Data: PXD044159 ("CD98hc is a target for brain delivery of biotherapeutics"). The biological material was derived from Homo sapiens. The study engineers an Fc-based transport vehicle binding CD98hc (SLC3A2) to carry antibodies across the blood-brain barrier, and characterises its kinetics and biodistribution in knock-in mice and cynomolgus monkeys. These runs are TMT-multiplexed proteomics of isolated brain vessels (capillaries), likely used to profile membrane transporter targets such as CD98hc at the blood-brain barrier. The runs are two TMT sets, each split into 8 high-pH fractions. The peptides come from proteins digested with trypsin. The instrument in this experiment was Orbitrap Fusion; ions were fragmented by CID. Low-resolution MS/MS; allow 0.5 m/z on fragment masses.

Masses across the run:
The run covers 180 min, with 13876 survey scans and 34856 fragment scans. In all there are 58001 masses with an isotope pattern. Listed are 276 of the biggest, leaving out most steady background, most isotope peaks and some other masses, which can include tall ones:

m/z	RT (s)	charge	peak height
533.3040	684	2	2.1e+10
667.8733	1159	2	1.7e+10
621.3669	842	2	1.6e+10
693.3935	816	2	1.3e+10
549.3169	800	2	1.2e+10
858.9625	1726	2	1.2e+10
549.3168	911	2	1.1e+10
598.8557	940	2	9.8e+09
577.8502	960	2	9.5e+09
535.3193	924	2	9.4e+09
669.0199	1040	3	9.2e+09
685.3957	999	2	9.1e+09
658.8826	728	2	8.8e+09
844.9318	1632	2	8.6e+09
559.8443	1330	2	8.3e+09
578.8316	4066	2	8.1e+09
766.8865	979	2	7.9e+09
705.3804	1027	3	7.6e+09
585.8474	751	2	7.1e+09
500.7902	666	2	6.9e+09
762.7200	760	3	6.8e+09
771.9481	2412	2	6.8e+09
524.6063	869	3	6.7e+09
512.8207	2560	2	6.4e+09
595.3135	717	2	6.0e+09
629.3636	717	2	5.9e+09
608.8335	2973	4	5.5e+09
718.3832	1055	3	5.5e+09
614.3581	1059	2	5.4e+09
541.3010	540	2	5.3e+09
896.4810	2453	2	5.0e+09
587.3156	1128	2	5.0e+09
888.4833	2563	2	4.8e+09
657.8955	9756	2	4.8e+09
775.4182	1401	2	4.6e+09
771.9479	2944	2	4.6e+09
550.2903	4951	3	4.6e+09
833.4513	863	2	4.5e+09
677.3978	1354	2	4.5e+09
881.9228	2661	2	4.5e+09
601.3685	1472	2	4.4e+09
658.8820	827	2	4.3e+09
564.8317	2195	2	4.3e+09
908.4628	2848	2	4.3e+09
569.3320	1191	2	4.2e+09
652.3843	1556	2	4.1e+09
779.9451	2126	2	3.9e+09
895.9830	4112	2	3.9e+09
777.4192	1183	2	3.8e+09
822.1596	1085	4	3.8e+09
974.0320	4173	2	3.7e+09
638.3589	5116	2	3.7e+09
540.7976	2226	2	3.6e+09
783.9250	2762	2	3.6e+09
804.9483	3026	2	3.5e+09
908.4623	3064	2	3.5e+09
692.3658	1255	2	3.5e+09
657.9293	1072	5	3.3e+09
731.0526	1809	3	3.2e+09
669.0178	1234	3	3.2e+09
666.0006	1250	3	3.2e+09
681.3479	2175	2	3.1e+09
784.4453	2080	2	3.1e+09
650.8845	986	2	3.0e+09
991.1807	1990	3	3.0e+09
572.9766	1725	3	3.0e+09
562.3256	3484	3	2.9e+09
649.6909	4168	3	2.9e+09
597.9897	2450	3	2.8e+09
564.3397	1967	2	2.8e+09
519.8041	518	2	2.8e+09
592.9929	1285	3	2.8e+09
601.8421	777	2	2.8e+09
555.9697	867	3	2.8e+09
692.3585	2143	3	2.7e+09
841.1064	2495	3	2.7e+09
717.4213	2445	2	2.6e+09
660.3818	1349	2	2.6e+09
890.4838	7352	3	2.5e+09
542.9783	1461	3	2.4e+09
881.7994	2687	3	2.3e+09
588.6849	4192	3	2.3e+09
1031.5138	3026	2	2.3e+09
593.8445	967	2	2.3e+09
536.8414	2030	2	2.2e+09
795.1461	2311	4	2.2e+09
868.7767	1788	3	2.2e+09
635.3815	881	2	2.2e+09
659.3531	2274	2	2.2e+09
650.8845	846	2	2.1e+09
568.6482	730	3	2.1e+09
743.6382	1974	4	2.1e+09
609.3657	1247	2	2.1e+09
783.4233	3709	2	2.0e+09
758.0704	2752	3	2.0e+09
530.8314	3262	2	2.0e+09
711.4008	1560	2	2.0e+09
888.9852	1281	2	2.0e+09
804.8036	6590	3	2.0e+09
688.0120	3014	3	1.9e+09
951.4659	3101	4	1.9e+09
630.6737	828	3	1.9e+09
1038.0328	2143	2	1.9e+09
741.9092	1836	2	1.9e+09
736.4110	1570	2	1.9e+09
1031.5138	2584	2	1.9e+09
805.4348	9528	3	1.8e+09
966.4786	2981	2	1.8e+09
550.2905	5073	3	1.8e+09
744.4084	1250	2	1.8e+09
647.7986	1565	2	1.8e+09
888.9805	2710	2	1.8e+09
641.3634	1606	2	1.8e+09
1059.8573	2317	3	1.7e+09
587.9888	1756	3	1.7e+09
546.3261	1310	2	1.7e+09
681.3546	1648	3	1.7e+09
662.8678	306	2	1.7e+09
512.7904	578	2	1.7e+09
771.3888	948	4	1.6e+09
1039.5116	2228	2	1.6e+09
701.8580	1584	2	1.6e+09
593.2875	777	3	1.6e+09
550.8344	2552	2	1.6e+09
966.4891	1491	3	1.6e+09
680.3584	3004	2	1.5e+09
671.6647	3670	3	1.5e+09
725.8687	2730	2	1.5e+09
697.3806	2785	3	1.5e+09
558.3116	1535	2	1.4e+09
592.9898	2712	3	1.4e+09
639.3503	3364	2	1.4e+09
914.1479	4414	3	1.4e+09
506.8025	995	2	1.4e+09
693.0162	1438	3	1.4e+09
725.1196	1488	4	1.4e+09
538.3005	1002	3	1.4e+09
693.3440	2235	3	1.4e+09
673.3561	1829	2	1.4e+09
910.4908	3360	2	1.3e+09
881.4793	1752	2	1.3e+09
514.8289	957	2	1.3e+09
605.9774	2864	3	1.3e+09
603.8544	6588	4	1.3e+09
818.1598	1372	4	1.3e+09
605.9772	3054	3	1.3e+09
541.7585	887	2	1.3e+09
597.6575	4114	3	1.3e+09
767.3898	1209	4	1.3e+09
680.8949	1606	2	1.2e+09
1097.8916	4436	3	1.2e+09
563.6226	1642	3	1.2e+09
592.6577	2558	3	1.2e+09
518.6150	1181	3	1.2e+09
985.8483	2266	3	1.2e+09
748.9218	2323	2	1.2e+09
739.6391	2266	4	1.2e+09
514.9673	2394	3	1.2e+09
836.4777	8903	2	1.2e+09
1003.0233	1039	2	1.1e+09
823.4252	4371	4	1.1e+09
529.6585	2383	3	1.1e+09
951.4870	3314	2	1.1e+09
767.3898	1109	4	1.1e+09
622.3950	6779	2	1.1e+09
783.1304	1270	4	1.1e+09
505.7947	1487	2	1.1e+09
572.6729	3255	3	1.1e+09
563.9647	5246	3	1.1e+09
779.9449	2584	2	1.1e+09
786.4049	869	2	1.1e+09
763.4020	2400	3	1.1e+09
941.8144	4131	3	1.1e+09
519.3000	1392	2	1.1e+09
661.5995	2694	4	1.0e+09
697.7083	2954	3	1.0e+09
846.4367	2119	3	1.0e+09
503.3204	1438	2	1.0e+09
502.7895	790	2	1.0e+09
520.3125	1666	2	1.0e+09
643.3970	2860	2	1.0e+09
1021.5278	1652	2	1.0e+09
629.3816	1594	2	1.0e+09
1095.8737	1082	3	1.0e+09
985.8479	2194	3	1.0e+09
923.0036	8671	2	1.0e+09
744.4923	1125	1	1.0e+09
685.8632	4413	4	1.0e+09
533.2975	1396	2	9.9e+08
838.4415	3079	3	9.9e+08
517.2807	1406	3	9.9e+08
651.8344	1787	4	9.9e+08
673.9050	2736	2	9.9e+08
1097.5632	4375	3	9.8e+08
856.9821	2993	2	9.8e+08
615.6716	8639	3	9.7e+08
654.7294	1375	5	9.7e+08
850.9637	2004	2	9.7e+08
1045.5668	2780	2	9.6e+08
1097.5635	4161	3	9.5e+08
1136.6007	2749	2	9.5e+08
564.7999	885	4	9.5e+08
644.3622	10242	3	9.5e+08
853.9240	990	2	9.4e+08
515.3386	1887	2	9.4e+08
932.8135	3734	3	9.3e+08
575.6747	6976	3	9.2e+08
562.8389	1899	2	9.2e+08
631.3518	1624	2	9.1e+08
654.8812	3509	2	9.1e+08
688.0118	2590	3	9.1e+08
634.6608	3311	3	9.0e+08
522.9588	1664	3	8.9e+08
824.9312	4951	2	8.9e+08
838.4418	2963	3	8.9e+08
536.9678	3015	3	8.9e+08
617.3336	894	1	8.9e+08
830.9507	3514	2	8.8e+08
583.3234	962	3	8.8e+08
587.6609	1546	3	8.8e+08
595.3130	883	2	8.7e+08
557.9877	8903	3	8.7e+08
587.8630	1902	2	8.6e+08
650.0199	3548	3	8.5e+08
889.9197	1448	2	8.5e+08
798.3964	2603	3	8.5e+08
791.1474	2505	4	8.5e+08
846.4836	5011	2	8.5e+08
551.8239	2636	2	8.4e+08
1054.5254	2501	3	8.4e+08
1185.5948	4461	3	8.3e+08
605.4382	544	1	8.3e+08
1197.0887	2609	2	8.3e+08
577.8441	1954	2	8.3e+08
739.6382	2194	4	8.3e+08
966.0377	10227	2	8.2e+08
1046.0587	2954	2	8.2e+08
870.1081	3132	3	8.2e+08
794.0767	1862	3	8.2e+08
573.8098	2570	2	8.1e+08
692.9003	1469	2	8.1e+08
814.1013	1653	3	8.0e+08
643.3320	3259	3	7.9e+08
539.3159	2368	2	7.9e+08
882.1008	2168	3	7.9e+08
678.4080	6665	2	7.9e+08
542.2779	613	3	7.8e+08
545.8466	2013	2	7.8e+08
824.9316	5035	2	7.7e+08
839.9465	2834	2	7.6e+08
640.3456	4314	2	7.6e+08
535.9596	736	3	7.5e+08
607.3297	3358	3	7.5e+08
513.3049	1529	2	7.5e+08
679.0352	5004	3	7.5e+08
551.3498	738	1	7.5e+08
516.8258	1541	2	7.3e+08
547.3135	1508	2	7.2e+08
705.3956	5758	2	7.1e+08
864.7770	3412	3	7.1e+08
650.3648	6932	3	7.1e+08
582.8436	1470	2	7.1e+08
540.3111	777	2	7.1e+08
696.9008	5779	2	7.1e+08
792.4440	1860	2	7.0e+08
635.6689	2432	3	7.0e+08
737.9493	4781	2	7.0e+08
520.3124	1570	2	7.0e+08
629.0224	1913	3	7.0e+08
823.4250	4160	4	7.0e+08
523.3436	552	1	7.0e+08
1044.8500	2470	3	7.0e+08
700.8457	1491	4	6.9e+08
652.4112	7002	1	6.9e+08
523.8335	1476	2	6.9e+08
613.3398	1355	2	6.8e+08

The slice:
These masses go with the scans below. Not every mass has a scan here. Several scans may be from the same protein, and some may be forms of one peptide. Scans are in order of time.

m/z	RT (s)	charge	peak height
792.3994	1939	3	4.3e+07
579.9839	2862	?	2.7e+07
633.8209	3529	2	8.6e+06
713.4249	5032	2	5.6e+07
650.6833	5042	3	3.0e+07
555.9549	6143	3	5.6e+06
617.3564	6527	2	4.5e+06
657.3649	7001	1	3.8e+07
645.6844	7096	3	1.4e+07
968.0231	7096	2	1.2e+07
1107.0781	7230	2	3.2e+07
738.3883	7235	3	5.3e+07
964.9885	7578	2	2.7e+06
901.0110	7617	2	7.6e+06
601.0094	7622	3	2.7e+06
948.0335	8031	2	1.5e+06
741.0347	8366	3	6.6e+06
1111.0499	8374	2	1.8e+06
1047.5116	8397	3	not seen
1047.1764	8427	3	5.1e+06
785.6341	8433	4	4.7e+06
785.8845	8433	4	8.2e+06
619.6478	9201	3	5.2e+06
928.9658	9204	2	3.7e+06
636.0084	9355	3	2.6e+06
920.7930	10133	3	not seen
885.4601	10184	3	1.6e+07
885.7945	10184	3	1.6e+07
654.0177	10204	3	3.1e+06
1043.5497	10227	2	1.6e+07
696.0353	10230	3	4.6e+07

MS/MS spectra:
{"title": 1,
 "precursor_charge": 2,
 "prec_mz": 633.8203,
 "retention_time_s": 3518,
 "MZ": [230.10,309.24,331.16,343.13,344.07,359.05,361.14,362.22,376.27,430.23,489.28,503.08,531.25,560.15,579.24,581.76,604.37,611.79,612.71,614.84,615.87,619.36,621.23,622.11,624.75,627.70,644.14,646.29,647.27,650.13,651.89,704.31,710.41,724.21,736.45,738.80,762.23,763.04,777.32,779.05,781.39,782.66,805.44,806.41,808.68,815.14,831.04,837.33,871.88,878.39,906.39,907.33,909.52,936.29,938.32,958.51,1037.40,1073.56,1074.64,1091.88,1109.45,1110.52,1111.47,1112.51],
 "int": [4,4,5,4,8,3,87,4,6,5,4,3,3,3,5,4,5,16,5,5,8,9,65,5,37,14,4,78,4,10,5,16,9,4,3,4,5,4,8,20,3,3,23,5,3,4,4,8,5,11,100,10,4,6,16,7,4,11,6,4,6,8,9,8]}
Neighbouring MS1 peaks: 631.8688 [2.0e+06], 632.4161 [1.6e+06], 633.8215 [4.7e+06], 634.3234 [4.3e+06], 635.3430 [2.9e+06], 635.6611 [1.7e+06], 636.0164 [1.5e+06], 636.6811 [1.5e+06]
Likeliest peptide: [TMT6plex]-TVTDMEWR
Conf.: 99%
From: EMILIN-1 (EMILIN1, Q9Y6C2)
Marked peaks:
m/z 906.39: b6
m/z 361.14: y2
m/z 646.29: b4
m/z 621.23: y4
m/z 624.75: p-18^2
m/z 878.39: a6
m/z 907.33: b6+i
m/z 777.32: b5
m/z 344.07: y2-17
m/z 837.33: y6
m/z 936.29: y7
m/z 331.16: b1
m/z 430.23: b2
m/z 622.11: y4+i
m/z 647.27: b4+i
m/z 362.22: y2+i
m/z 343.13: y2-18
m/z 531.25: b3

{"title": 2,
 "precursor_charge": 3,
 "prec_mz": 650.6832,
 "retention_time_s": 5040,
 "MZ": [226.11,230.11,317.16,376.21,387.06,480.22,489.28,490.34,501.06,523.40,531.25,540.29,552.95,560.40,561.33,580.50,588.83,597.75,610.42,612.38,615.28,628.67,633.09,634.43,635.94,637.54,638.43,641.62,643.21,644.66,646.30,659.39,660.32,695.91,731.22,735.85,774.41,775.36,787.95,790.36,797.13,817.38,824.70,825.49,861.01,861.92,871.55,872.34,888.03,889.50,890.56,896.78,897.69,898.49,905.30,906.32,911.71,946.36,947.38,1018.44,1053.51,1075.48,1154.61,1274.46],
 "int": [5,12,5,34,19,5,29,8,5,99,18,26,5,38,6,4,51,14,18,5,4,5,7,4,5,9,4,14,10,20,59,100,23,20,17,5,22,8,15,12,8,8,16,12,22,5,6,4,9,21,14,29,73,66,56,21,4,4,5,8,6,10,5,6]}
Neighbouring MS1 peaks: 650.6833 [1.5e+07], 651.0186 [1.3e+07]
Likeliest peptide: [TMT6plex]-SYYFDRDDVALK[TMT6plex]
Conf.: 99%
From: Ferritin heavy chain (FTH1, P02794)
Marked peaks:
m/z 659.39: y4
m/z 523.40: y7^2
m/z 646.30: b8^2
m/z 905.30: b5
m/z 588.83: b7^2
m/z 560.40: y3
m/z 376.21: y1
m/z 489.28: y2
m/z 660.32: y4+i
m/z 774.41: y5
m/z 889.50: y6
m/z 906.32: b5+i
m/z 695.91: b9^2
m/z 644.66: p-18^3
m/z 531.25: b6^2
m/z 731.22: b10^2
m/z 787.95: b11^2
m/z 890.56: y6+i
m/z 790.36: b4
m/z 643.21: b3
m/z 490.34: y2+i
m/z 817.38: y11^2
m/z 775.36: y5+i
m/z 1274.46: b8-17
m/z 561.33: y3+i
m/z 317.16: b1
m/z 735.85: y10^2
m/z 480.22: b2
m/z 615.28: a3

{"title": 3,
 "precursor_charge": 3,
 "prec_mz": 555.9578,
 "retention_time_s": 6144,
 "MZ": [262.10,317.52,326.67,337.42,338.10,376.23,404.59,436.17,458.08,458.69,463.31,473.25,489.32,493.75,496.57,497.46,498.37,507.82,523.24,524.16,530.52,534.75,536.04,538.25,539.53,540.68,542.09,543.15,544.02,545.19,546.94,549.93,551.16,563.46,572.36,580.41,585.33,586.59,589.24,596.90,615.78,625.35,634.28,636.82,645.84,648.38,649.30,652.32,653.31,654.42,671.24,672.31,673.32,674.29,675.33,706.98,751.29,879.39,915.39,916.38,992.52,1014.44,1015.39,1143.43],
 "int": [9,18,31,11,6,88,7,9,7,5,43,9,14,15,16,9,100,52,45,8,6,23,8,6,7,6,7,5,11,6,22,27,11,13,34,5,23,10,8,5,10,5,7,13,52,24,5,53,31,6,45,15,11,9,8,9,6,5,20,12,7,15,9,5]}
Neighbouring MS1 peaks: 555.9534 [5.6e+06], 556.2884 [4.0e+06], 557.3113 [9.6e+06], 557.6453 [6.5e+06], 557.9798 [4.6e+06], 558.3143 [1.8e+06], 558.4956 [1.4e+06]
Likeliest peptide: GHEFSIPFVEM[Oxidation]K[TMT6plex]
Conf.: 99%
From: Tenascin-R (TNR, Q92752)
Marked peaks:
m/z 498.37: y6^2
m/z 376.23: y1
m/z 652.32: y3
m/z 507.82: b9^2
m/z 645.84: b11^2
m/z 523.24: y2
m/z 671.24: b6
m/z 572.36: b10^2
m/z 326.67: y3^2
m/z 549.93: p-18^3
m/z 915.39: b8
m/z 672.31: b6+i
m/z 1014.44: b9
m/z 489.32: y6-18^2
m/z 563.46: b10-18^2
m/z 636.82: b11-18^2
m/z 916.38: b8+i
m/z 1015.39: b9+i
m/z 262.10: y2^2
m/z 589.24: y8-18^2
m/z 524.16: y2+i
m/z 458.08: b8^2
m/z 634.28: y3-18
m/z 751.29: y4
m/z 1143.43: b10

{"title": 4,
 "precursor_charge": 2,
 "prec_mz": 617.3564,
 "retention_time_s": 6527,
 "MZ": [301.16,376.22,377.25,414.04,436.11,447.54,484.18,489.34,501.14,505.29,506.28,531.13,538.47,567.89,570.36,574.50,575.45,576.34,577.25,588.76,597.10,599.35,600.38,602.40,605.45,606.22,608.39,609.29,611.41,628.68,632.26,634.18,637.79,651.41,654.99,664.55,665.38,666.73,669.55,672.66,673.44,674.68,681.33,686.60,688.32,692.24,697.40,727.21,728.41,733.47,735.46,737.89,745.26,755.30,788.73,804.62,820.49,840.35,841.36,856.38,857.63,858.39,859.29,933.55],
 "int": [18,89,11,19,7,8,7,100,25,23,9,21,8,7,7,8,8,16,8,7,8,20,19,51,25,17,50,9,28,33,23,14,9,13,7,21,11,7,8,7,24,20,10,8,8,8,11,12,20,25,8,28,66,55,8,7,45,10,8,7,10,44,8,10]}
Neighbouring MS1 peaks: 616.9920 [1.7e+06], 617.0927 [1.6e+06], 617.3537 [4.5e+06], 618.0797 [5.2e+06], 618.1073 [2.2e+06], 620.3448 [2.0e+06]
Likeliest peptide: NDALSMIIK[TMT6plex]
Conf.: 99%
From: Ubiquitin carboxyl-terminal hydrolase 9X (USP9X, Q93008) (or a close relative)
Marked peaks:
m/z 489.34: y2
m/z 376.22: y1
m/z 745.26: b7
m/z 602.40: y3
m/z 608.39: p-18^2
m/z 820.49: y5
m/z 858.39: b8
m/z 501.14: b5
m/z 733.47: y4
m/z 632.26: b6
m/z 301.16: b3
m/z 727.21: b7-18
m/z 377.25: y1+i
m/z 933.55: y6
m/z 840.35: b8-18
m/z 859.29: b8+i
m/z 484.18: b5-17

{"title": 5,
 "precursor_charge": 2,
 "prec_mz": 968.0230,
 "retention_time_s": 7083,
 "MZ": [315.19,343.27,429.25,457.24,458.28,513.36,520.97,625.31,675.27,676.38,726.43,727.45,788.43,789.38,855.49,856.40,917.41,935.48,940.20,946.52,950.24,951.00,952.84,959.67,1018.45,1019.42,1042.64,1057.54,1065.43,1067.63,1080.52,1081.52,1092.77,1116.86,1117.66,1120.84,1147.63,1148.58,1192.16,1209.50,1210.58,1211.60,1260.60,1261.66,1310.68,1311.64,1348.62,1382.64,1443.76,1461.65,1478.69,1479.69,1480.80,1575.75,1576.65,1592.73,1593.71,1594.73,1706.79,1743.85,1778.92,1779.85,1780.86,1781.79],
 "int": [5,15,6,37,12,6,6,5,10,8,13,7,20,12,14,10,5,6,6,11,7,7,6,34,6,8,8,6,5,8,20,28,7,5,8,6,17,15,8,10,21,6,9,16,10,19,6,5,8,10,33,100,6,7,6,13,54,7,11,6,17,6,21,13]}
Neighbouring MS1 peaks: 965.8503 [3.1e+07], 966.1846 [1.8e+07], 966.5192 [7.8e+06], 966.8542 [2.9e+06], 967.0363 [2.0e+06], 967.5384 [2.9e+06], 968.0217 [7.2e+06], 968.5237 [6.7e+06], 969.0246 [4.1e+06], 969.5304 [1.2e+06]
Likeliest peptide: [TMT6plex]-LNPATEYEISLNSVR
Conf.: 99%
From: Tenascin-R (TNR, Q92752)
Marked peaks:
m/z 457.24: b2
m/z 1478.69: y13
m/z 1080.52: y9
m/z 788.43: y7
m/z 1147.63: b8
m/z 1148.58: b8+i
m/z 343.27: b1
m/z 855.49: b6
m/z 1592.73: y14
m/z 726.43: b5
m/z 458.28: b2+i
m/z 789.38: y7+i
m/z 1310.68: y11
m/z 1461.65: y13-17
m/z 1209.50: y10
m/z 675.27: y6
m/z 1260.60: b9
m/z 1443.76: b11-17
m/z 1575.75: y14-17
m/z 727.45: b5+i
m/z 1576.65: y14-17+i
m/z 429.25: a2
m/z 1743.85: b14-17
m/z 1018.45: b7
m/z 315.19: a1
m/z 625.31: b4
m/z 917.41: y8

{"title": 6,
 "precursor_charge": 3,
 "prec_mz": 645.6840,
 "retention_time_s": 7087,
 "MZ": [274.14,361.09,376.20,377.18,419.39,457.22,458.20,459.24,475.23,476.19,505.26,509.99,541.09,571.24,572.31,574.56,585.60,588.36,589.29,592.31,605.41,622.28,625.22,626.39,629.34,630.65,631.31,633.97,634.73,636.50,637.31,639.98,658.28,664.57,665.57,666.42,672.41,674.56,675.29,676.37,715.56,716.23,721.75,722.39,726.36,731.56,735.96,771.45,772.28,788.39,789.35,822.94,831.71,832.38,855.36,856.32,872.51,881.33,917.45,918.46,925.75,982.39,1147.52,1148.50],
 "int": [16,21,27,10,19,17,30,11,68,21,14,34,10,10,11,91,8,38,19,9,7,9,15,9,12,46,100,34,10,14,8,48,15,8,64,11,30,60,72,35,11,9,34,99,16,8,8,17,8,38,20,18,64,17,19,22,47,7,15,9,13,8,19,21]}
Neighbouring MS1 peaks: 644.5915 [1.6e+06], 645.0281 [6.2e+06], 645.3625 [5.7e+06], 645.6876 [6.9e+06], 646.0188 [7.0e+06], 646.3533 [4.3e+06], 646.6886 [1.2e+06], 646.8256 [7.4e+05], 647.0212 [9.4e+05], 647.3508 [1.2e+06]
Same neutral mass as scan 5, at another charge and at about the same time. Shared peaks include scan 5's b2, b4, b5, b6, b8, y6, y7 and y8.
Likeliest peptide: [TMT6plex]-LNPATEYEISLNSVR
Conf.: 99%
From: Tenascin-R (TNR, Q92752)
Marked peaks:
m/z 631.31: b9^2
m/z 574.56: b8^2
m/z 675.29: y6
m/z 475.23: y4
m/z 831.71: b13^2
m/z 665.57: b10-18^2
m/z 674.56: b10^2
m/z 639.98: p-18^3
m/z 588.36: y5
m/z 788.39: y7
m/z 676.37: y6+i
m/z 509.99: b7^2
m/z 458.20: y4-17
m/z 476.19: y4+i
m/z 361.09: y3
m/z 789.35: y7+i
m/z 589.29: y5+i
m/z 1147.52: b8
m/z 855.36: b6
m/z 457.22: b2
m/z 726.36: b5
m/z 274.14: y2
m/z 917.45: y8
m/z 625.22: b4
m/z 658.28: y6-17
m/z 571.24: y5-17
m/z 918.46: y8+i
m/z 605.41: y10^2
m/z 881.33: b14^2

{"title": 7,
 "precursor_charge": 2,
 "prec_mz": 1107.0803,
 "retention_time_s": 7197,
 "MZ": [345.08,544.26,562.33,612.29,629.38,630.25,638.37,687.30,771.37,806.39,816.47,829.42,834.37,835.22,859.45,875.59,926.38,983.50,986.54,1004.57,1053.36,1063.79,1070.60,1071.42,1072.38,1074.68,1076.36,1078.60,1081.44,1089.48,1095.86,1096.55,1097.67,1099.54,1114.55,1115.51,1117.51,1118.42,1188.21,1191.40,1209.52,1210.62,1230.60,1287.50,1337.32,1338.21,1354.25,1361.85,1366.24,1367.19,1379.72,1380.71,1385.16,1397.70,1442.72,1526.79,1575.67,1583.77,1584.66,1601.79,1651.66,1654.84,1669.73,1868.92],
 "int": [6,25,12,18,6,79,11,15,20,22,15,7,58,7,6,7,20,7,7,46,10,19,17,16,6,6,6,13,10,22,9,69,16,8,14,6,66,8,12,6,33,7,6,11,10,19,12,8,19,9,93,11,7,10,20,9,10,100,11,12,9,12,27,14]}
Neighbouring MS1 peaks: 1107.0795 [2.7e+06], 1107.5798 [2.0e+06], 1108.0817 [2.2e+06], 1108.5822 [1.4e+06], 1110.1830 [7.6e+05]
Likeliest peptide: [TMT6plex]-ELSPDFYQPGPDYVK[TMT6plex]
Conf.: 90%
From: Junctophilin-1 (JPH1, Q9HDC5)
Marked peaks:
m/z 1004.57: y7
m/z 1209.52: b8
m/z 1442.72: y10 or b11-18
m/z 771.37: b5
m/z 1114.55: y8-18
m/z 1654.84: y12
m/z 638.37: y3 or b4-18
m/z 1575.67: b12
m/z 1081.44: b7
m/z 986.54: y7-18
m/z 1210.62: b8+i
m/z 1191.40: b8-18

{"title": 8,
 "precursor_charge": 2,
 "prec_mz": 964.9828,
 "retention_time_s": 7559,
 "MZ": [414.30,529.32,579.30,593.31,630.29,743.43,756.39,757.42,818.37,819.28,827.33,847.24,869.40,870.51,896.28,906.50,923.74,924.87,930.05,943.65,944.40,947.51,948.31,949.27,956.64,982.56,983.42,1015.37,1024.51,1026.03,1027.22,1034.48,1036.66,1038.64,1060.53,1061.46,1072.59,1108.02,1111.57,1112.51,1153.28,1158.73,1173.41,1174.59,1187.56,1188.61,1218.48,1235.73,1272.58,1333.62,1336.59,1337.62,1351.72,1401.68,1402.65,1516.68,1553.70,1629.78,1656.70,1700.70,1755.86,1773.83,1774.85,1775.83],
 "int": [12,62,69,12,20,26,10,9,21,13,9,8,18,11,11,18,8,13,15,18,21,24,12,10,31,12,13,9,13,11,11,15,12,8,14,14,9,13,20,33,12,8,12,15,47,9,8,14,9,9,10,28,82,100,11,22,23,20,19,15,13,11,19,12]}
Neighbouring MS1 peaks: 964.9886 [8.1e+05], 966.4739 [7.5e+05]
Likeliest peptide: [TMT6plex]-FSEYLLEC[Carbamidomethyl]PSAEVR
Conf.: 90%
From: Ubiquitin carboxyl-terminal hydrolase 9X (USP9X, Q93008) (or a close relative)
Marked peaks:
m/z 947.51: y8
m/z 818.37: y7
m/z 1111.57: b7
m/z 869.40: b5
m/z 1060.53: y9
m/z 819.28: y7+i
m/z 593.31: b3
m/z 982.56: b6
m/z 1173.41: y10
m/z 870.51: b5+i
m/z 756.39: b4
m/z 1336.59: y11

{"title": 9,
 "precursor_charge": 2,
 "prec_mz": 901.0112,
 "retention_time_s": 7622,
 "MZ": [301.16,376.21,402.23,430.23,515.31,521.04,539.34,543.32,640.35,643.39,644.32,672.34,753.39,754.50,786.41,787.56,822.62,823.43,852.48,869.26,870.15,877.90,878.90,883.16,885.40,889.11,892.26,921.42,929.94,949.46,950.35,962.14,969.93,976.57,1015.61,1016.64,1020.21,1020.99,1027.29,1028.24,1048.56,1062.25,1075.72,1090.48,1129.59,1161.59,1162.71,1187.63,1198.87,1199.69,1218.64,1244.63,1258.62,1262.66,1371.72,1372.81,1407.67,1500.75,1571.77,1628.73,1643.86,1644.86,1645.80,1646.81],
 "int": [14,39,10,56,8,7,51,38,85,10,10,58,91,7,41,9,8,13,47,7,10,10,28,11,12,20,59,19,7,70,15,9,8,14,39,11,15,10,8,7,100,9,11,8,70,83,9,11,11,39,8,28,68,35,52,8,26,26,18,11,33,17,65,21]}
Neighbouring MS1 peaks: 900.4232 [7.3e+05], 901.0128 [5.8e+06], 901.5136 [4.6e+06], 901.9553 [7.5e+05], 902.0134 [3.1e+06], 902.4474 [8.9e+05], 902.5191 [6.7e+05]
Likeliest peptide: [TMT6plex]-AEIENYVLTYK[TMT6plex]
Conf.: 99%
From: Tenascin-R (TNR, Q92752)
Marked peaks:
m/z 1048.56: b7
m/z 753.39: y4
m/z 640.35: y3
m/z 1161.59: b8
m/z 1129.59: y7
m/z 949.46: b6
m/z 1258.62: y8
m/z 892.26: p-18^2
m/z 672.34: b4
m/z 430.23: b2
m/z 1371.72: y9
m/z 539.34: y2
m/z 852.48: y5
m/z 786.41: b5
m/z 376.21: y1
m/z 1015.61: y6
m/z 543.32: b3
m/z 1262.66: b9
m/z 1244.63: b9-18
m/z 1407.67: b10-18
m/z 1500.75: y10
m/z 921.42: a6
m/z 950.35: b6+i
m/z 301.16: b1
m/z 1016.64: y6+i
m/z 402.23: a2
m/z 787.56: b5+i
m/z 1162.71: b8+i
m/z 515.31: a3
m/z 1372.81: y9+i
m/z 754.50: y4+i

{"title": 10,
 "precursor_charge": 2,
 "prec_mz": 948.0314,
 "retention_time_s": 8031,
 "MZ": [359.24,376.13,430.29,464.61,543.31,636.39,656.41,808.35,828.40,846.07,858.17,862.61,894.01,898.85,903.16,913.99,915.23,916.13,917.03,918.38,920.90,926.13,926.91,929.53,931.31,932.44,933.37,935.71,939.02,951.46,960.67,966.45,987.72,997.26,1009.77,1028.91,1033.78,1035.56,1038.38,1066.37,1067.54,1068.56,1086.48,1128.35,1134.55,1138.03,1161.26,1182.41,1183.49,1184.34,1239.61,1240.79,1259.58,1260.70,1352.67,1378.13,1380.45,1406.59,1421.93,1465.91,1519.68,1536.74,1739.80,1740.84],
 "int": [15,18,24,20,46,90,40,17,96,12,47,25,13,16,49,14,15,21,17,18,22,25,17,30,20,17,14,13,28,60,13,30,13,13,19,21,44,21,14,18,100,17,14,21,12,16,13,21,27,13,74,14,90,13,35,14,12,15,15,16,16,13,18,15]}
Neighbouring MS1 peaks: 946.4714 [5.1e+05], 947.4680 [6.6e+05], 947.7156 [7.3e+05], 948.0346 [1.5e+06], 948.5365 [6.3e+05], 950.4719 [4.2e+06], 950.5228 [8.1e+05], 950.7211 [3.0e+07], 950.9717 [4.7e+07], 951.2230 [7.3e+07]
Likeliest peptide: [TMT6plex]-EALLGDTGTGDFLK[TMT6plex]
Conf.: 99%
From: Acetyl-coenzyme A transporter 1 (SLC33A1, O00400)
Marked peaks:
m/z 1067.54: y8
m/z 828.40: b6
m/z 636.39: y3
m/z 1259.58: b11
m/z 1239.61: y10
m/z 543.31: b3
m/z 656.41: b4
m/z 1352.67: y11
m/z 966.45: y7
m/z 929.53: b7
m/z 939.02: p-18^2
m/z 430.29: b2
m/z 376.13: y1
m/z 808.35: y5
m/z 1068.56: y8+i
m/z 1519.68: b13
m/z 1465.91: y12
m/z 359.24: b1 or y1-17
m/z 1406.59: b12
m/z 1240.79: y10+i
m/z 1260.70: b11+i
m/z 1536.74: y13

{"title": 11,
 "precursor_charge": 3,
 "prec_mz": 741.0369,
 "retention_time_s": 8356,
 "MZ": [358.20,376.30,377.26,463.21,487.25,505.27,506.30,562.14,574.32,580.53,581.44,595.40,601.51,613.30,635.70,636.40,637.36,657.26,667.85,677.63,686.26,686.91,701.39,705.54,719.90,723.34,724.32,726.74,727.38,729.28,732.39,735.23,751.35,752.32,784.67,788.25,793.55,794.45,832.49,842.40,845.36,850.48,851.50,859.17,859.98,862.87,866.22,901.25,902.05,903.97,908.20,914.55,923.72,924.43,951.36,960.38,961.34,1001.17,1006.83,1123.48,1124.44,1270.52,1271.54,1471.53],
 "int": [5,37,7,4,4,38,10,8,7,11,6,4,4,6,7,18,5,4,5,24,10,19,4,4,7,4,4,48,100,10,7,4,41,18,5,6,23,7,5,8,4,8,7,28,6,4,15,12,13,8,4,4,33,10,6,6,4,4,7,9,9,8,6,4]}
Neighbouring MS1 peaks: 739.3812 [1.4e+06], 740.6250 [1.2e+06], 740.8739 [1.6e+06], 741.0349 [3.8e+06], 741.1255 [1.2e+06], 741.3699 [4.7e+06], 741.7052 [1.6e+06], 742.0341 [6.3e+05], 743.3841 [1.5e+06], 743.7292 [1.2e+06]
Likeliest peptide: [TMT6plex]-QPQDFDYFTVDMEK[TMT6plex]
Conf.: 99%
From: Membrane-associated guanylate kinase, WW and PDZ domain-containing protein 2 (MAGI2, Q86UL8)
Marked peaks:
m/z 726.74: b10-18^2
m/z 751.35: y4
m/z 505.27: y2
m/z 376.30: y1
m/z 923.72: b13^2
m/z 859.17: b12^2
m/z 793.55: b11^2
m/z 752.32: y4+i
m/z 636.40: y3
m/z 506.30: y2+i
m/z 686.26: b9^2
m/z 1123.48: b7
m/z 1124.44: b7+i
m/z 1270.52: b8
m/z 850.48: y5
m/z 562.14: b7^2
m/z 377.26: y1+i
m/z 635.70: b8^2
m/z 1271.54: b8+i
m/z 960.38: b6
m/z 951.36: y6
m/z 832.49: y5-18
m/z 637.36: y3+i
m/z 961.34: b6+i
m/z 487.25: y2-18
m/z 845.36: b5
m/z 914.55: b13-18^2

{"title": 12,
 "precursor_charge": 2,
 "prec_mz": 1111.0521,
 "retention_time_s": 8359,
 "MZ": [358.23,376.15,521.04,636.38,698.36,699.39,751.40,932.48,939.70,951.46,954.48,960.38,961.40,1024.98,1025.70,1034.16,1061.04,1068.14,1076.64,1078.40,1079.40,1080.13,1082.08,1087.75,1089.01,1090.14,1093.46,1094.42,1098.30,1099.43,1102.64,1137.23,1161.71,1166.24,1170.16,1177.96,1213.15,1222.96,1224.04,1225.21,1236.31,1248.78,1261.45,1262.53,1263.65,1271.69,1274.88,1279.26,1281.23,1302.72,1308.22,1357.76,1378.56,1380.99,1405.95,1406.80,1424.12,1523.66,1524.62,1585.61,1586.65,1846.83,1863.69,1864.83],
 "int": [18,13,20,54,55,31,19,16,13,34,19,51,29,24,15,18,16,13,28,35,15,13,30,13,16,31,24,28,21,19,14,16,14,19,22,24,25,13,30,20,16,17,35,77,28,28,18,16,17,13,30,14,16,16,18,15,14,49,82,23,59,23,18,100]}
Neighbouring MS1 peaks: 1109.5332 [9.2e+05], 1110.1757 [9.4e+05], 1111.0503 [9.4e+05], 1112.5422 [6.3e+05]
Same neutral mass as scan 11, in a different charge state and at about the same time. Recurring here: that scan's b6, y1, y3, y4 and y6.
Likeliest peptide: [TMT6plex]-QPQDFDYFTVDMEK[TMT6plex]
Conf.: 99%
From: Membrane-associated guanylate kinase, WW and PDZ domain-containing protein 2 (MAGI2, Q86UL8)
Marked peaks:
m/z 698.36: b4
m/z 636.38: y3
m/z 960.38: b6
m/z 1523.66: y10
m/z 1261.45: y8
m/z 951.46: y6
m/z 699.39: b4+i
m/z 961.40: b6+i
m/z 1585.61: b11
m/z 1846.83: y13-17
m/z 751.40: y4
m/z 358.23: b1
m/z 1863.69: y13
m/z 932.48: y13^2 or a6
m/z 376.15: y1

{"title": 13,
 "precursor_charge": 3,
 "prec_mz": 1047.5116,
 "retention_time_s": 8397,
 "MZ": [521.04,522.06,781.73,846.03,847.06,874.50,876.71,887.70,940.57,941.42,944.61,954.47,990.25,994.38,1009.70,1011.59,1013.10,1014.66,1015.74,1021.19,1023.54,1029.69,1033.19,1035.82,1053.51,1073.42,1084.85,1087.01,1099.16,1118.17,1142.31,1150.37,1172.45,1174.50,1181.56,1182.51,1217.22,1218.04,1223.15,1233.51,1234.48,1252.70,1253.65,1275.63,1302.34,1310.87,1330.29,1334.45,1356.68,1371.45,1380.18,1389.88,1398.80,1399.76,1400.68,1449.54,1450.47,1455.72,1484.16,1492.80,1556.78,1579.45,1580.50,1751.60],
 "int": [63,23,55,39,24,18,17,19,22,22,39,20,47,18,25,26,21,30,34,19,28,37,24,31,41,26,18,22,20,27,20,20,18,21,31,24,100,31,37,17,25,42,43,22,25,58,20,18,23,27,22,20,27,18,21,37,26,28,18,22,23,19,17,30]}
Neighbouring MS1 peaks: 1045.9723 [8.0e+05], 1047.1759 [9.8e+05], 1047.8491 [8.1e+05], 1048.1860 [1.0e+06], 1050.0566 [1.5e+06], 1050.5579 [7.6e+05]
Likeliest peptide: [TMT6plex]-LGQLEGLLQAHGDEGC[Carbamidomethyl]GAC[Carbamidomethyl]GGVQEELGR via the M+1 peak
Conf.: 70%
Runners-up: [TMT6plex]-LGQLEGLLQAHGDEGC[Carbamidomethyl]GAC[Carbamidomethyl]GGVQ[Deamidated]EELGR (10%); something else (20%)
From: EMILIN-1 (EMILIN1, Q9Y6C2), if the peptide is right
Marked peaks under the best match:
m/z 781.73: b13^2
m/z 1252.70: b10
m/z 1053.51: b8
m/z 846.03: b14^2
m/z 944.61: y18^2 or y9
m/z 1449.54: y14
m/z 1181.56: b9
m/z 1118.17: b20-18^2
m/z 1450.47: y14+i
m/z 1182.51: b9+i
m/z 940.57: b7
m/z 1389.88: b11
m/z 954.47: b16^2
m/z 874.50: b15^2

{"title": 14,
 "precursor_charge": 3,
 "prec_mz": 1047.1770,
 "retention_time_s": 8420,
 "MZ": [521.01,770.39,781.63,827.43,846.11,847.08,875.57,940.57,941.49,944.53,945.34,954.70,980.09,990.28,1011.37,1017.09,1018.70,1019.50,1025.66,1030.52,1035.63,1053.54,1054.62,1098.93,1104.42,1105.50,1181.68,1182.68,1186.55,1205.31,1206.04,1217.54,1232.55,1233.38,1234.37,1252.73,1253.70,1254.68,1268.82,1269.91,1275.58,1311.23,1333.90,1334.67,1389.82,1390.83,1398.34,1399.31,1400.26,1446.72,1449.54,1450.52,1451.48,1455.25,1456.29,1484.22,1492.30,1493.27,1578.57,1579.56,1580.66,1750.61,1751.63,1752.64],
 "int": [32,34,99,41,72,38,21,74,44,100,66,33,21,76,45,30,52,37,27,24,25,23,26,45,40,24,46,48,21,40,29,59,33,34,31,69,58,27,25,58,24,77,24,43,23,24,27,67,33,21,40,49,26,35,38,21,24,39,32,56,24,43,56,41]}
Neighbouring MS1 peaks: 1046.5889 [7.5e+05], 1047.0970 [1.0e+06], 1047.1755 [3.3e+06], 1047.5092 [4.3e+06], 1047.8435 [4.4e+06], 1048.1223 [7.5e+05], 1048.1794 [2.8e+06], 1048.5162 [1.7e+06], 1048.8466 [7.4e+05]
Likeliest peptide: [TMT6plex]-LGQLEGLLQAHGDEGC[Carbamidomethyl]GAC[Carbamidomethyl]GGVQEELGR
Conf.: 99%
From: EMILIN-1 (EMILIN1, Q9Y6C2)
Marked peaks:
m/z 944.53: y9 or y18^2
m/z 781.63: b13^2
m/z 940.57: b7
m/z 846.11: b14^2
m/z 1252.73: b10
m/z 1399.31: y27^2
m/z 1253.70: b10+i
m/z 1751.63: y17+i
m/z 1018.70: b18^2
m/z 1181.68: b9
m/z 1098.93: b19^2
m/z 941.49: b7+i
m/z 1750.61: y17
m/z 827.43: b6
m/z 1205.31: b22^2
m/z 1449.54: y14
m/z 1104.42: y10
m/z 770.39: b5
m/z 1232.55: y12
m/z 954.70: b16^2
m/z 1578.57: y15
m/z 1398.34: b25^2
m/z 1025.66: a8
m/z 1035.63: b8-18
m/z 1333.90: b24^2
m/z 1105.50: y10+i
m/z 1389.82: b11
m/z 1053.54: b8
m/z 980.09: y19^2
m/z 1446.72: b12

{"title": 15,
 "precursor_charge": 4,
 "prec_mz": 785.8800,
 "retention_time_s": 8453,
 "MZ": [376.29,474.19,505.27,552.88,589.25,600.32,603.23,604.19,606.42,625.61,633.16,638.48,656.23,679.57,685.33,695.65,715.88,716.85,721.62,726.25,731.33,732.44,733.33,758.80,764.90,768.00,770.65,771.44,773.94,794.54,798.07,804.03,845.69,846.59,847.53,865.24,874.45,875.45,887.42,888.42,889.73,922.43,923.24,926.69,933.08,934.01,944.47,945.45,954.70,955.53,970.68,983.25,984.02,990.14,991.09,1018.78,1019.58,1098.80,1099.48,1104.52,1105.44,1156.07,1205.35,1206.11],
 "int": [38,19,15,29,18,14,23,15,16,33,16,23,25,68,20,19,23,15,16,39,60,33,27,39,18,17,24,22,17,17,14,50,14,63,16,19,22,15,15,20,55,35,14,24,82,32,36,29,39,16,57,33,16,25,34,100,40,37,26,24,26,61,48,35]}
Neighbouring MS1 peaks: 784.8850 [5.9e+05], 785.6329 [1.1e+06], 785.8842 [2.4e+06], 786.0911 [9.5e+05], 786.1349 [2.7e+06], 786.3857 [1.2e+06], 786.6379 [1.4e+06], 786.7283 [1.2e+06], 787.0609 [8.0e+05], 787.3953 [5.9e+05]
Likeliest peptide: [TMT6plex]-LGQ[Deamidated]LEGLLQAHGDEGC[Carbamidomethyl]GAC[Carbamidomethyl]GGVQEELGR
Conf.: 45%
Runners-up: [TMT6plex]-LGQLEGLLQAHGDEGC[Carbamidomethyl]GAC[Carbamidomethyl]GGVQEELGR via the M+1 peak (20%); [TMT6plex]-LGQLEGLLQ[Deamidated]AHGDEGC[Carbamidomethyl]GAC[Carbamidomethyl]GGVQEELGR (20%); something else (15%)
From: EMILIN-1 (EMILIN1, Q9Y6C2)
Marked peaks under the best match:
m/z 846.59: b14^2
m/z 1156.07: b21^2
m/z 731.33: y6
m/z 944.47: y9
m/z 732.44: y6+i
m/z 552.88: y10^2
m/z 1099.48: b19^2
m/z 1104.52: y10
m/z 603.23: y5
m/z 474.19: y4
m/z 887.42: y8

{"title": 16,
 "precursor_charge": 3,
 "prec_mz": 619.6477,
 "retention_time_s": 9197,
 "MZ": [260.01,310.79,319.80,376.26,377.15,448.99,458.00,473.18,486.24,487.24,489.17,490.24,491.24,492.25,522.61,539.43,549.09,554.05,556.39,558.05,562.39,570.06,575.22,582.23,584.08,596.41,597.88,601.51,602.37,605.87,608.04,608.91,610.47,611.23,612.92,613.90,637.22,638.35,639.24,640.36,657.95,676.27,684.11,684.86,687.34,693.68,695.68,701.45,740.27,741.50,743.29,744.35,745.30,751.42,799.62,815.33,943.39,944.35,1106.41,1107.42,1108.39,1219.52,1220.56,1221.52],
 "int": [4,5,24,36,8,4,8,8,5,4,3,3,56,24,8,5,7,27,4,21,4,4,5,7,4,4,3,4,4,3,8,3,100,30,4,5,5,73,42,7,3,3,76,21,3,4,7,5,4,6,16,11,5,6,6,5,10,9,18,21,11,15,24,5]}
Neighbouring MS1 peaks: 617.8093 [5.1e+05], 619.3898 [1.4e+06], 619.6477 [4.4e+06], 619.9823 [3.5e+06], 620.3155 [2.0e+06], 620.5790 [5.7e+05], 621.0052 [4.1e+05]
Likeliest peptide: MGAPESGLAEYLFDK[TMT6plex]
Conf.: 99%
From: Ferritin heavy chain (FTH1, P02794)
Marked peaks:
m/z 610.47: b12^2
m/z 684.11: b13^2
m/z 638.35: y3
m/z 491.24: y2
m/z 376.26: y1
m/z 554.05: b11^2
m/z 319.80: y3^2
m/z 492.25: y2+i
m/z 558.05: y7^2
m/z 1106.41: b11
m/z 743.29: b8
m/z 1219.52: b12
m/z 943.39: b10
m/z 458.00: y5^2
m/z 473.18: y2-18
m/z 377.15: y1+i
m/z 799.62: y12^2
m/z 751.42: y4
m/z 486.24: b5
m/z 260.01: b3

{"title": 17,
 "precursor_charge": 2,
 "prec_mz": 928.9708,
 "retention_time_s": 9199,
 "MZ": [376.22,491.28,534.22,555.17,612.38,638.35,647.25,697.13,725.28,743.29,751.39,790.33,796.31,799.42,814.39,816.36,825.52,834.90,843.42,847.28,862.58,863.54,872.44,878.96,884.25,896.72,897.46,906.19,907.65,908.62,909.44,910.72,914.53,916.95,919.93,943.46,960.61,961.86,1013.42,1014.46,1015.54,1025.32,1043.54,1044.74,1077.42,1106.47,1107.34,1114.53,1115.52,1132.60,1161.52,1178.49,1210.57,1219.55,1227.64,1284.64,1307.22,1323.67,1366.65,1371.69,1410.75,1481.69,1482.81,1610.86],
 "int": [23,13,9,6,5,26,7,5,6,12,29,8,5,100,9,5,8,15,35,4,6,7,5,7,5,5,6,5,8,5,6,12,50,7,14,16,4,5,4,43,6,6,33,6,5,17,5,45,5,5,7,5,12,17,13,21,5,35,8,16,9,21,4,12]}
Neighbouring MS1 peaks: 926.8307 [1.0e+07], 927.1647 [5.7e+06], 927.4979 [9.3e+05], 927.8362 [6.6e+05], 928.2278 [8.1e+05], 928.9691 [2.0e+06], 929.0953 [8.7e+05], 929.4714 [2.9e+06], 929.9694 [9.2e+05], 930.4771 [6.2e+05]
Same neutral mass as scan 16, in a different charge state and at about the same time. The peaks in common include scan 16's b10, b11, b12, y1, y2, y3, y4 and y12^2.
Likeliest peptide: MGAPESGLAEYLFDK[TMT6plex]
Conf.: 99%
From: Ferritin heavy chain (FTH1, P02794)
Marked peaks:
m/z 799.42: y12^2
m/z 914.53: y5
m/z 1114.53: y7
m/z 1043.54: y6
m/z 751.39: y4
m/z 638.35: y3
m/z 376.22: y1
m/z 1284.64: y9
m/z 1481.69: b14
m/z 1106.47: b11
m/z 1219.55: b12
m/z 943.46: b10
m/z 1371.69: y10
m/z 834.90: y13^2
m/z 919.93: p-18^2
m/z 491.28: y2
m/z 1227.64: y8
m/z 1210.57: y8-17
m/z 743.29: b8
m/z 814.39: b9
m/z 1366.65: b13
m/z 863.54: y14^2
m/z 897.46: y5-17
m/z 555.17: b6-18
m/z 725.28: b8-18
m/z 1107.34: b11+i
m/z 1115.52: y7+i
m/z 796.31: b9-18

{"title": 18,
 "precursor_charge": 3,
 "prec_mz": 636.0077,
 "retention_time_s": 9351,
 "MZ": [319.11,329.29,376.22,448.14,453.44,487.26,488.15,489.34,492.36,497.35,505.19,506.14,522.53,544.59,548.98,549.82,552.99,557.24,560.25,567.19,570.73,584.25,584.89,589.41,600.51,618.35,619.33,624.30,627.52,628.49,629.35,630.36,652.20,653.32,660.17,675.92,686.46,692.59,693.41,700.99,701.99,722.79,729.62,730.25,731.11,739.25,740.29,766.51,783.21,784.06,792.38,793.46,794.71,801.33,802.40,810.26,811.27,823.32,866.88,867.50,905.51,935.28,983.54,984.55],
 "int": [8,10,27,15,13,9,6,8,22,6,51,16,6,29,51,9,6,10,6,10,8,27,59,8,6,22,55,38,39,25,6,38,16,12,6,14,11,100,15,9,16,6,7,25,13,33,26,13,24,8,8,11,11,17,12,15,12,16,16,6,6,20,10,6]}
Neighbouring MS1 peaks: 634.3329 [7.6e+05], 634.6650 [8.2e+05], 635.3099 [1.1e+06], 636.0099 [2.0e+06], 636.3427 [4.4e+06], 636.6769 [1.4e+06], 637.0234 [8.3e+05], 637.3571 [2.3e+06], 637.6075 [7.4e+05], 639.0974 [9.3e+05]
Likeliest peptide: [TMT6plex]-VPLTVDEIASFGEGSR
Conf.: 99%
From: FYVE and coiled-coil domain-containing protein 1 (FYCO1, Q9BQS8)
Marked peaks:
m/z 692.59: b11-18^2
m/z 548.98: b8^2
m/z 505.19: y5
m/z 627.52: b10^2
m/z 630.36: p-18^3
m/z 739.25: y7
m/z 584.25: y11^2 or b9^2
m/z 506.14: y5+i
m/z 652.20: y6
m/z 448.14: y4
m/z 810.26: y8
m/z 794.71: b13^2
m/z 329.29: b1
m/z 983.54: b7
m/z 319.11: y3
m/z 984.55: b7+i

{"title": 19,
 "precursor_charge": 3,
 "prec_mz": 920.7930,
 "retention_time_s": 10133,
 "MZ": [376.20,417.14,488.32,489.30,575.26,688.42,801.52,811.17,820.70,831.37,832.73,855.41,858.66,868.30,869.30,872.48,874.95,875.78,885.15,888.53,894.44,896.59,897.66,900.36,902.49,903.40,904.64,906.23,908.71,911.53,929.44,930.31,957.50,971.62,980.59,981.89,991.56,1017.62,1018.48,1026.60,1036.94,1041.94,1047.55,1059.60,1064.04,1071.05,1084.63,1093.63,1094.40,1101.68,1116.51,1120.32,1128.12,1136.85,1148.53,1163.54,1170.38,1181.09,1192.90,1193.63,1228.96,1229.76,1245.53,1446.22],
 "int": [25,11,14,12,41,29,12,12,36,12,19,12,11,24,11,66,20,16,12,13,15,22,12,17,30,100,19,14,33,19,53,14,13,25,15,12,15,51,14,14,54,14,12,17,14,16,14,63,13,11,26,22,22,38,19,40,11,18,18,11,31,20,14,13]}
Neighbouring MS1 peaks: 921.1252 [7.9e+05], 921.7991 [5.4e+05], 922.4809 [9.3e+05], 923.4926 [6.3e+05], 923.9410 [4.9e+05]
Likeliest peptide: [TMT6plex]-GQLC[Carbamidomethyl]SGAPGEQDSQVSEILSALER
Conf.: 90%
From: EMILIN-1 (EMILIN1, Q9Y6C2)
Marked peaks:
m/z 903.40: b7
m/z 872.48: b15^2
m/z 1093.63: b19^2
m/z 1036.94: y20^2 or b18^2
m/z 929.44: y17^2
m/z 1017.62: y9
m/z 575.26: y5
m/z 1163.54: b21-18^2
m/z 1136.85: b20^2
m/z 688.42: y6 or b4
m/z 1116.51: y10
m/z 971.62: b17-18^2
m/z 1128.12: b20-18^2
m/z 980.59: b17^2
m/z 1018.48: y9+i
m/z 488.32: y4
m/z 1084.63: b19-18^2
m/z 801.52: y7
m/z 417.14: y3

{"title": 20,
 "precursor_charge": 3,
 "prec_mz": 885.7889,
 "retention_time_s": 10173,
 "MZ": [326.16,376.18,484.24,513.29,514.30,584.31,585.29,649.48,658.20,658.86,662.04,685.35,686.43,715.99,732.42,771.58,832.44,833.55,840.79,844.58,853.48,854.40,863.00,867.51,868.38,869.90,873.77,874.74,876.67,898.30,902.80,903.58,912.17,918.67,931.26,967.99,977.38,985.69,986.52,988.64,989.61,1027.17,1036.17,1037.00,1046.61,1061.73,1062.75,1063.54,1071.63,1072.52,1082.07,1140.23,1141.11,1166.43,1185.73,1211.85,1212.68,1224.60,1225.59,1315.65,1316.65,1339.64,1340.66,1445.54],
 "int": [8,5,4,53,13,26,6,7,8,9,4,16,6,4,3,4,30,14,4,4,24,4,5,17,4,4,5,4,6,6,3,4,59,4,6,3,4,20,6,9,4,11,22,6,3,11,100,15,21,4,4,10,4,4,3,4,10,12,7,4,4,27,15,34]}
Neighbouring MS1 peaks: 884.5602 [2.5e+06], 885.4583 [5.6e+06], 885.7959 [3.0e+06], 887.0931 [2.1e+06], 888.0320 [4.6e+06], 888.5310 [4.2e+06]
Likeliest peptide: [TMT6plex]-VLLNDGGYYDPETGVFTAPLAGR via the M+1 peak
Conf.: 25%
Runners-up: [TMT6plex]-VLLN[Deamidated]DGGYYDPETGVFTAPLAGR (25%); something else (50%)
Deamidation and a 13C precursor both add about 1 Da.
From: EMILIN-1 (EMILIN1, Q9Y6C2), if the peptide is right
Marked peaks under the best match:
m/z 1062.75: b18-18^2
m/z 912.17: b15^2
m/z 513.29: y5
m/z 832.44: y8
m/z 1339.64: b10
m/z 584.31: y6
m/z 853.48: b14-18^2
m/z 1036.17: b17^2
m/z 1071.63: b18^2
m/z 985.69: b16^2
m/z 685.35: y7
m/z 1340.66: b10+i
m/z 833.55: y8+i
m/z 514.30: y5+i
m/z 1224.60: b9
m/z 1027.17: b17-18^2
m/z 988.64: y10
m/z 1225.59: b9+i
m/z 686.43: y7+i
m/z 585.29: y6+i
m/z 989.61: y10+i
m/z 715.99: y14^2
m/z 869.90: y16-18^2
m/z 1315.65: y13

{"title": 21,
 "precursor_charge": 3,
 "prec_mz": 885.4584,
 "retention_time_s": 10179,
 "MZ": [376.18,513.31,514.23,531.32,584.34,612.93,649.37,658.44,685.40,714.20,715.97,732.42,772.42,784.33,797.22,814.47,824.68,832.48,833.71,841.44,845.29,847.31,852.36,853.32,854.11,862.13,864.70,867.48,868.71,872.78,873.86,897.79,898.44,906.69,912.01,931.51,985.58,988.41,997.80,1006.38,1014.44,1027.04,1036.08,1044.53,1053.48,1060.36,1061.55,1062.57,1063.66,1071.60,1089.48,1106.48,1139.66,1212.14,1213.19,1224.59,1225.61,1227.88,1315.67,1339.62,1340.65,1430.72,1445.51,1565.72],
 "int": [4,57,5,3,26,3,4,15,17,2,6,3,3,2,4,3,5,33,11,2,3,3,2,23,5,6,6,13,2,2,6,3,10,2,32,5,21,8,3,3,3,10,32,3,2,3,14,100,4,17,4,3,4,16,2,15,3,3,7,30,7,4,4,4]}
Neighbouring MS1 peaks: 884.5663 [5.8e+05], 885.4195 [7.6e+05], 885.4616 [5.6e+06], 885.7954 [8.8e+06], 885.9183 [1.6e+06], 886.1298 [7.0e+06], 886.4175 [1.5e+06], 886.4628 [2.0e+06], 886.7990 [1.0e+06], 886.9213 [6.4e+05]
Likeliest peptide: [TMT6plex]-VLLNDGGYYDPETGVFTAPLAGR
Conf.: 99%
From: EMILIN-1 (EMILIN1, Q9Y6C2)
Marked peaks:
m/z 1062.57: b18-18^2
m/z 513.31: y5
m/z 832.48: y8
m/z 912.01: b15^2
m/z 1036.08: b17^2
m/z 1339.62: b10
m/z 584.34: y6
m/z 853.32: b14-18^2
m/z 985.58: b16^2
m/z 1071.60: b18^2 or y11-18
m/z 685.40: y7
m/z 1212.14: b21^2
m/z 658.44: y13^2
m/z 1224.59: b9
m/z 1061.55: b8
m/z 898.44: b7 or y17-18^2
m/z 1027.04: b17-18^2
m/z 988.41: y10
m/z 1340.65: b10+i
m/z 1315.67: y13
m/z 715.97: y14^2
m/z 931.51: y9
m/z 514.23: y5+i
m/z 1430.72: y14
m/z 1565.72: b12
m/z 1089.48: y11
m/z 814.47: y8-18
m/z 1044.53: b8-17
m/z 1225.61: b9+i
m/z 784.33: b5
m/z 841.44: b6

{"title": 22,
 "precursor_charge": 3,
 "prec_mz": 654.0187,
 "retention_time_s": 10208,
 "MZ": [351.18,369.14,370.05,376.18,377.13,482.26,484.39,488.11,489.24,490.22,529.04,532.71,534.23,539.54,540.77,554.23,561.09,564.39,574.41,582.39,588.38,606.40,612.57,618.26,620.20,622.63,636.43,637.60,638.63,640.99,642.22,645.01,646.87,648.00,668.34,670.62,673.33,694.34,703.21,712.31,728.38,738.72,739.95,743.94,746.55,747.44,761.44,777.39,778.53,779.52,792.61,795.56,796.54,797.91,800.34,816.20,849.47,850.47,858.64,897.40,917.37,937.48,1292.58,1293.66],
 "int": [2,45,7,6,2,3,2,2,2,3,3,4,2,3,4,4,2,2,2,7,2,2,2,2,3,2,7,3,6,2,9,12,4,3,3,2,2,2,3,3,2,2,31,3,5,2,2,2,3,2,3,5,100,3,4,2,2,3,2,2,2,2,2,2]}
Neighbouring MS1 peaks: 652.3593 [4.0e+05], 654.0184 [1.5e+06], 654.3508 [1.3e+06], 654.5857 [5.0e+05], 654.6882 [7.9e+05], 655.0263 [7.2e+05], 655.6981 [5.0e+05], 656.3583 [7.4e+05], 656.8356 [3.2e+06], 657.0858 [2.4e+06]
Likeliest peptide: [TMT6plex]-DVSDTVAFVEWIPPR
Conf.: 90%
From: Tenascin-R (TNR, Q92752)
Marked peaks:
m/z 796.54: b12^2
m/z 369.14: y3
m/z 739.95: b11^2
m/z 370.05: y3+i
m/z 582.39: b9^2
m/z 646.87: b10^2
m/z 532.71: b8^2
m/z 482.26: y4
m/z 668.34: y5
m/z 917.37: b7
m/z 1292.58: b10
m/z 1293.66: b10+i

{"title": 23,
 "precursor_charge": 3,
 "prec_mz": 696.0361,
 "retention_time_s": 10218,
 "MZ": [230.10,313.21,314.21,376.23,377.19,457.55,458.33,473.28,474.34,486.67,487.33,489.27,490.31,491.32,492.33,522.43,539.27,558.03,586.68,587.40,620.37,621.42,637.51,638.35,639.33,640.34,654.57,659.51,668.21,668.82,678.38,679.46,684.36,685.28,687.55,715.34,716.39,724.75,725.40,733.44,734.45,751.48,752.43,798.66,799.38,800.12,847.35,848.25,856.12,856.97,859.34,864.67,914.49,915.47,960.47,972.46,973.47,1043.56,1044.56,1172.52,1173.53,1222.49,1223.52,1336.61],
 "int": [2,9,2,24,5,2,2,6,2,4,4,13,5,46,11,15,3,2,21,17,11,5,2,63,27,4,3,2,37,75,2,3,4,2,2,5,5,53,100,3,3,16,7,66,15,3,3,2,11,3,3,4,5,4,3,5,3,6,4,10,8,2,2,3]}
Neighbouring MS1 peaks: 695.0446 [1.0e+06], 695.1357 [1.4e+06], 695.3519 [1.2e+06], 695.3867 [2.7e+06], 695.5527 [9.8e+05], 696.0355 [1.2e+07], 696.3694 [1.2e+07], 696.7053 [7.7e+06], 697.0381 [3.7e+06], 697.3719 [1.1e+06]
Compared with scan 17, this peptide measures about 229.16 Da heavier. The peaks in common include that scan's y1, y2, y3, y4, y5 and y12^2. Moved by the same mass: scan 17's b8 to 972.46, b10 to 1172.52.
Likeliest peptide: [TMT6plex]-MGAPESGLAEYLFDK[TMT6plex]
Conf.: 99%
From: Ferritin heavy chain (FTH1, P02794)
Marked peaks:
m/z 668.82: b11^2
m/z 798.66: b13^2
m/z 638.35: y3
m/z 724.75: b12^2
m/z 491.32: y2
m/z 639.33: y3+i
m/z 376.23: y1
m/z 586.68: b10^2
m/z 751.48: y4
m/z 799.38: y12^2
m/z 522.43: b9^2 or y6^2
m/z 489.27: b3
m/z 856.12: b14^2
m/z 492.33: y2+i
m/z 620.37: y3-18
m/z 1172.52: b10
m/z 1173.53: b10+i
m/z 752.43: y4+i
m/z 473.28: y2-18
m/z 972.46: b8
m/z 490.31: b3+i
m/z 914.49: y5
m/z 377.19: y1+i
m/z 715.34: b5
m/z 486.67: b8^2
m/z 734.45: y4-17
m/z 859.34: b7
m/z 973.47: b8+i
m/z 733.44: y4-18
m/z 558.03: y7^2
m/z 474.34: y2-18+i

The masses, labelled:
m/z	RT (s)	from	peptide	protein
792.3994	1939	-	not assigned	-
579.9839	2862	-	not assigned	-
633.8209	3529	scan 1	[TMT6plex]-TVTDMEWR	EMILIN1
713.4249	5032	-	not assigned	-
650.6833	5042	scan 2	[TMT6plex]-SYYFDRDDVALK[TMT6plex]	FTH1
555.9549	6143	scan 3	GHEFSIPFVEM[Oxidation]K[TMT6plex]	TNR
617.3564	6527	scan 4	NDALSMIIK[TMT6plex]	USP9X (or a close relative)
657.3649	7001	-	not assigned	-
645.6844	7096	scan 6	[TMT6plex]-LNPATEYEISLNSVR	TNR
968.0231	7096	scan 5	[TMT6plex]-LNPATEYEISLNSVR	TNR
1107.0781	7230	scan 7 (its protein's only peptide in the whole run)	[TMT6plex]-ELSPDFYQPGPDYVK[TMT6plex]	JPH1 (rests on one peptide)
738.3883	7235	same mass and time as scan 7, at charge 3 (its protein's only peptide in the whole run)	[TMT6plex]-ELSPDFYQPGPDYVK[TMT6plex]	JPH1 (rests on one peptide)
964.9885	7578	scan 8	[TMT6plex]-FSEYLLEC[Carbamidomethyl]PSAEVR	USP9X (or a close relative)
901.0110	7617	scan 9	[TMT6plex]-AEIENYVLTYK[TMT6plex]	TNR
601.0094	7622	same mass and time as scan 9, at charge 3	[TMT6plex]-AEIENYVLTYK[TMT6plex]	TNR
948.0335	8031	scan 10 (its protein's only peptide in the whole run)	[TMT6plex]-EALLGDTGTGDFLK[TMT6plex]	SLC33A1 (rests on one peptide)
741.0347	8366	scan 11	[TMT6plex]-QPQDFDYFTVDMEK[TMT6plex]	MAGI2
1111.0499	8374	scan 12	[TMT6plex]-QPQDFDYFTVDMEK[TMT6plex]	MAGI2
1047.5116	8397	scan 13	[TMT6plex]-LGQLEGLLQAHGDEGC[Carbamidomethyl]GAC[Carbamidomethyl]GGVQEELGR via the M+1 peak (uncertain)	EMILIN1, if the peptide is right
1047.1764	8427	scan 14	[TMT6plex]-LGQLEGLLQAHGDEGC[Carbamidomethyl]GAC[Carbamidomethyl]GGVQEELGR	EMILIN1
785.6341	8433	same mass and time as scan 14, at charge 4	[TMT6plex]-LGQLEGLLQAHGDEGC[Carbamidomethyl]GAC[Carbamidomethyl]GGVQEELGR	EMILIN1
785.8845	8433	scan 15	[TMT6plex]-LGQ[Deamidated]LEGLLQAHGDEGC[Carbamidomethyl]GAC[Carbamidomethyl]GGVQEELGR (modification uncertain)	EMILIN1
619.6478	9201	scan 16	MGAPESGLAEYLFDK[TMT6plex]	FTH1
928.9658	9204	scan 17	MGAPESGLAEYLFDK[TMT6plex]	FTH1
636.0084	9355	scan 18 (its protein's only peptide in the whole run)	[TMT6plex]-VPLTVDEIASFGEGSR	FYCO1 (rests on one peptide)
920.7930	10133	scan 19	[TMT6plex]-GQLC[Carbamidomethyl]SGAPGEQDSQVSEILSALER	EMILIN1
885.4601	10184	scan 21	[TMT6plex]-VLLNDGGYYDPETGVFTAPLAGR	EMILIN1
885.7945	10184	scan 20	[TMT6plex]-VLLNDGGYYDPETGVFTAPLAGR via the M+1 peak (only a guess)	EMILIN1, if the peptide is right
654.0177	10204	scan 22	[TMT6plex]-DVSDTVAFVEWIPPR	TNR
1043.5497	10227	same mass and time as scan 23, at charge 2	[TMT6plex]-MGAPESGLAEYLFDK[TMT6plex]	FTH1
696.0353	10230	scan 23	[TMT6plex]-MGAPESGLAEYLFDK[TMT6plex]	FTH1

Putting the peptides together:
- Scans 1, 14, 15, 19 and 21: 4 peptides of EMILIN-1 (EMILIN1, Q9Y6C2). These scans cover residues 112-119, 479-502, 567-594 and 892-914 of its 1016 residues. Scans 13 and 20 may belong here too.
- Scans 2, 16, 17 and 23: 2 peptides of Ferritin heavy chain (FTH1, P02794). These scans cover residues 39-50 and 159-173 of its 183 residues.
- Scans 3, 5, 6, 9 and 22: 4 peptides of Tenascin-R (TNR, Q92752). These scans cover residues 514-528, 923-937, 1066-1076 and 1328-1339 of its 1358 residues.
- Scans 4 and 8: 2 peptides of Ubiquitin carboxyl-terminal hydrolase 9X (USP9X, Q93008). These scans cover residues 304-312 and 2100-2113 of its 2554 residues. Each could also come from a close relative.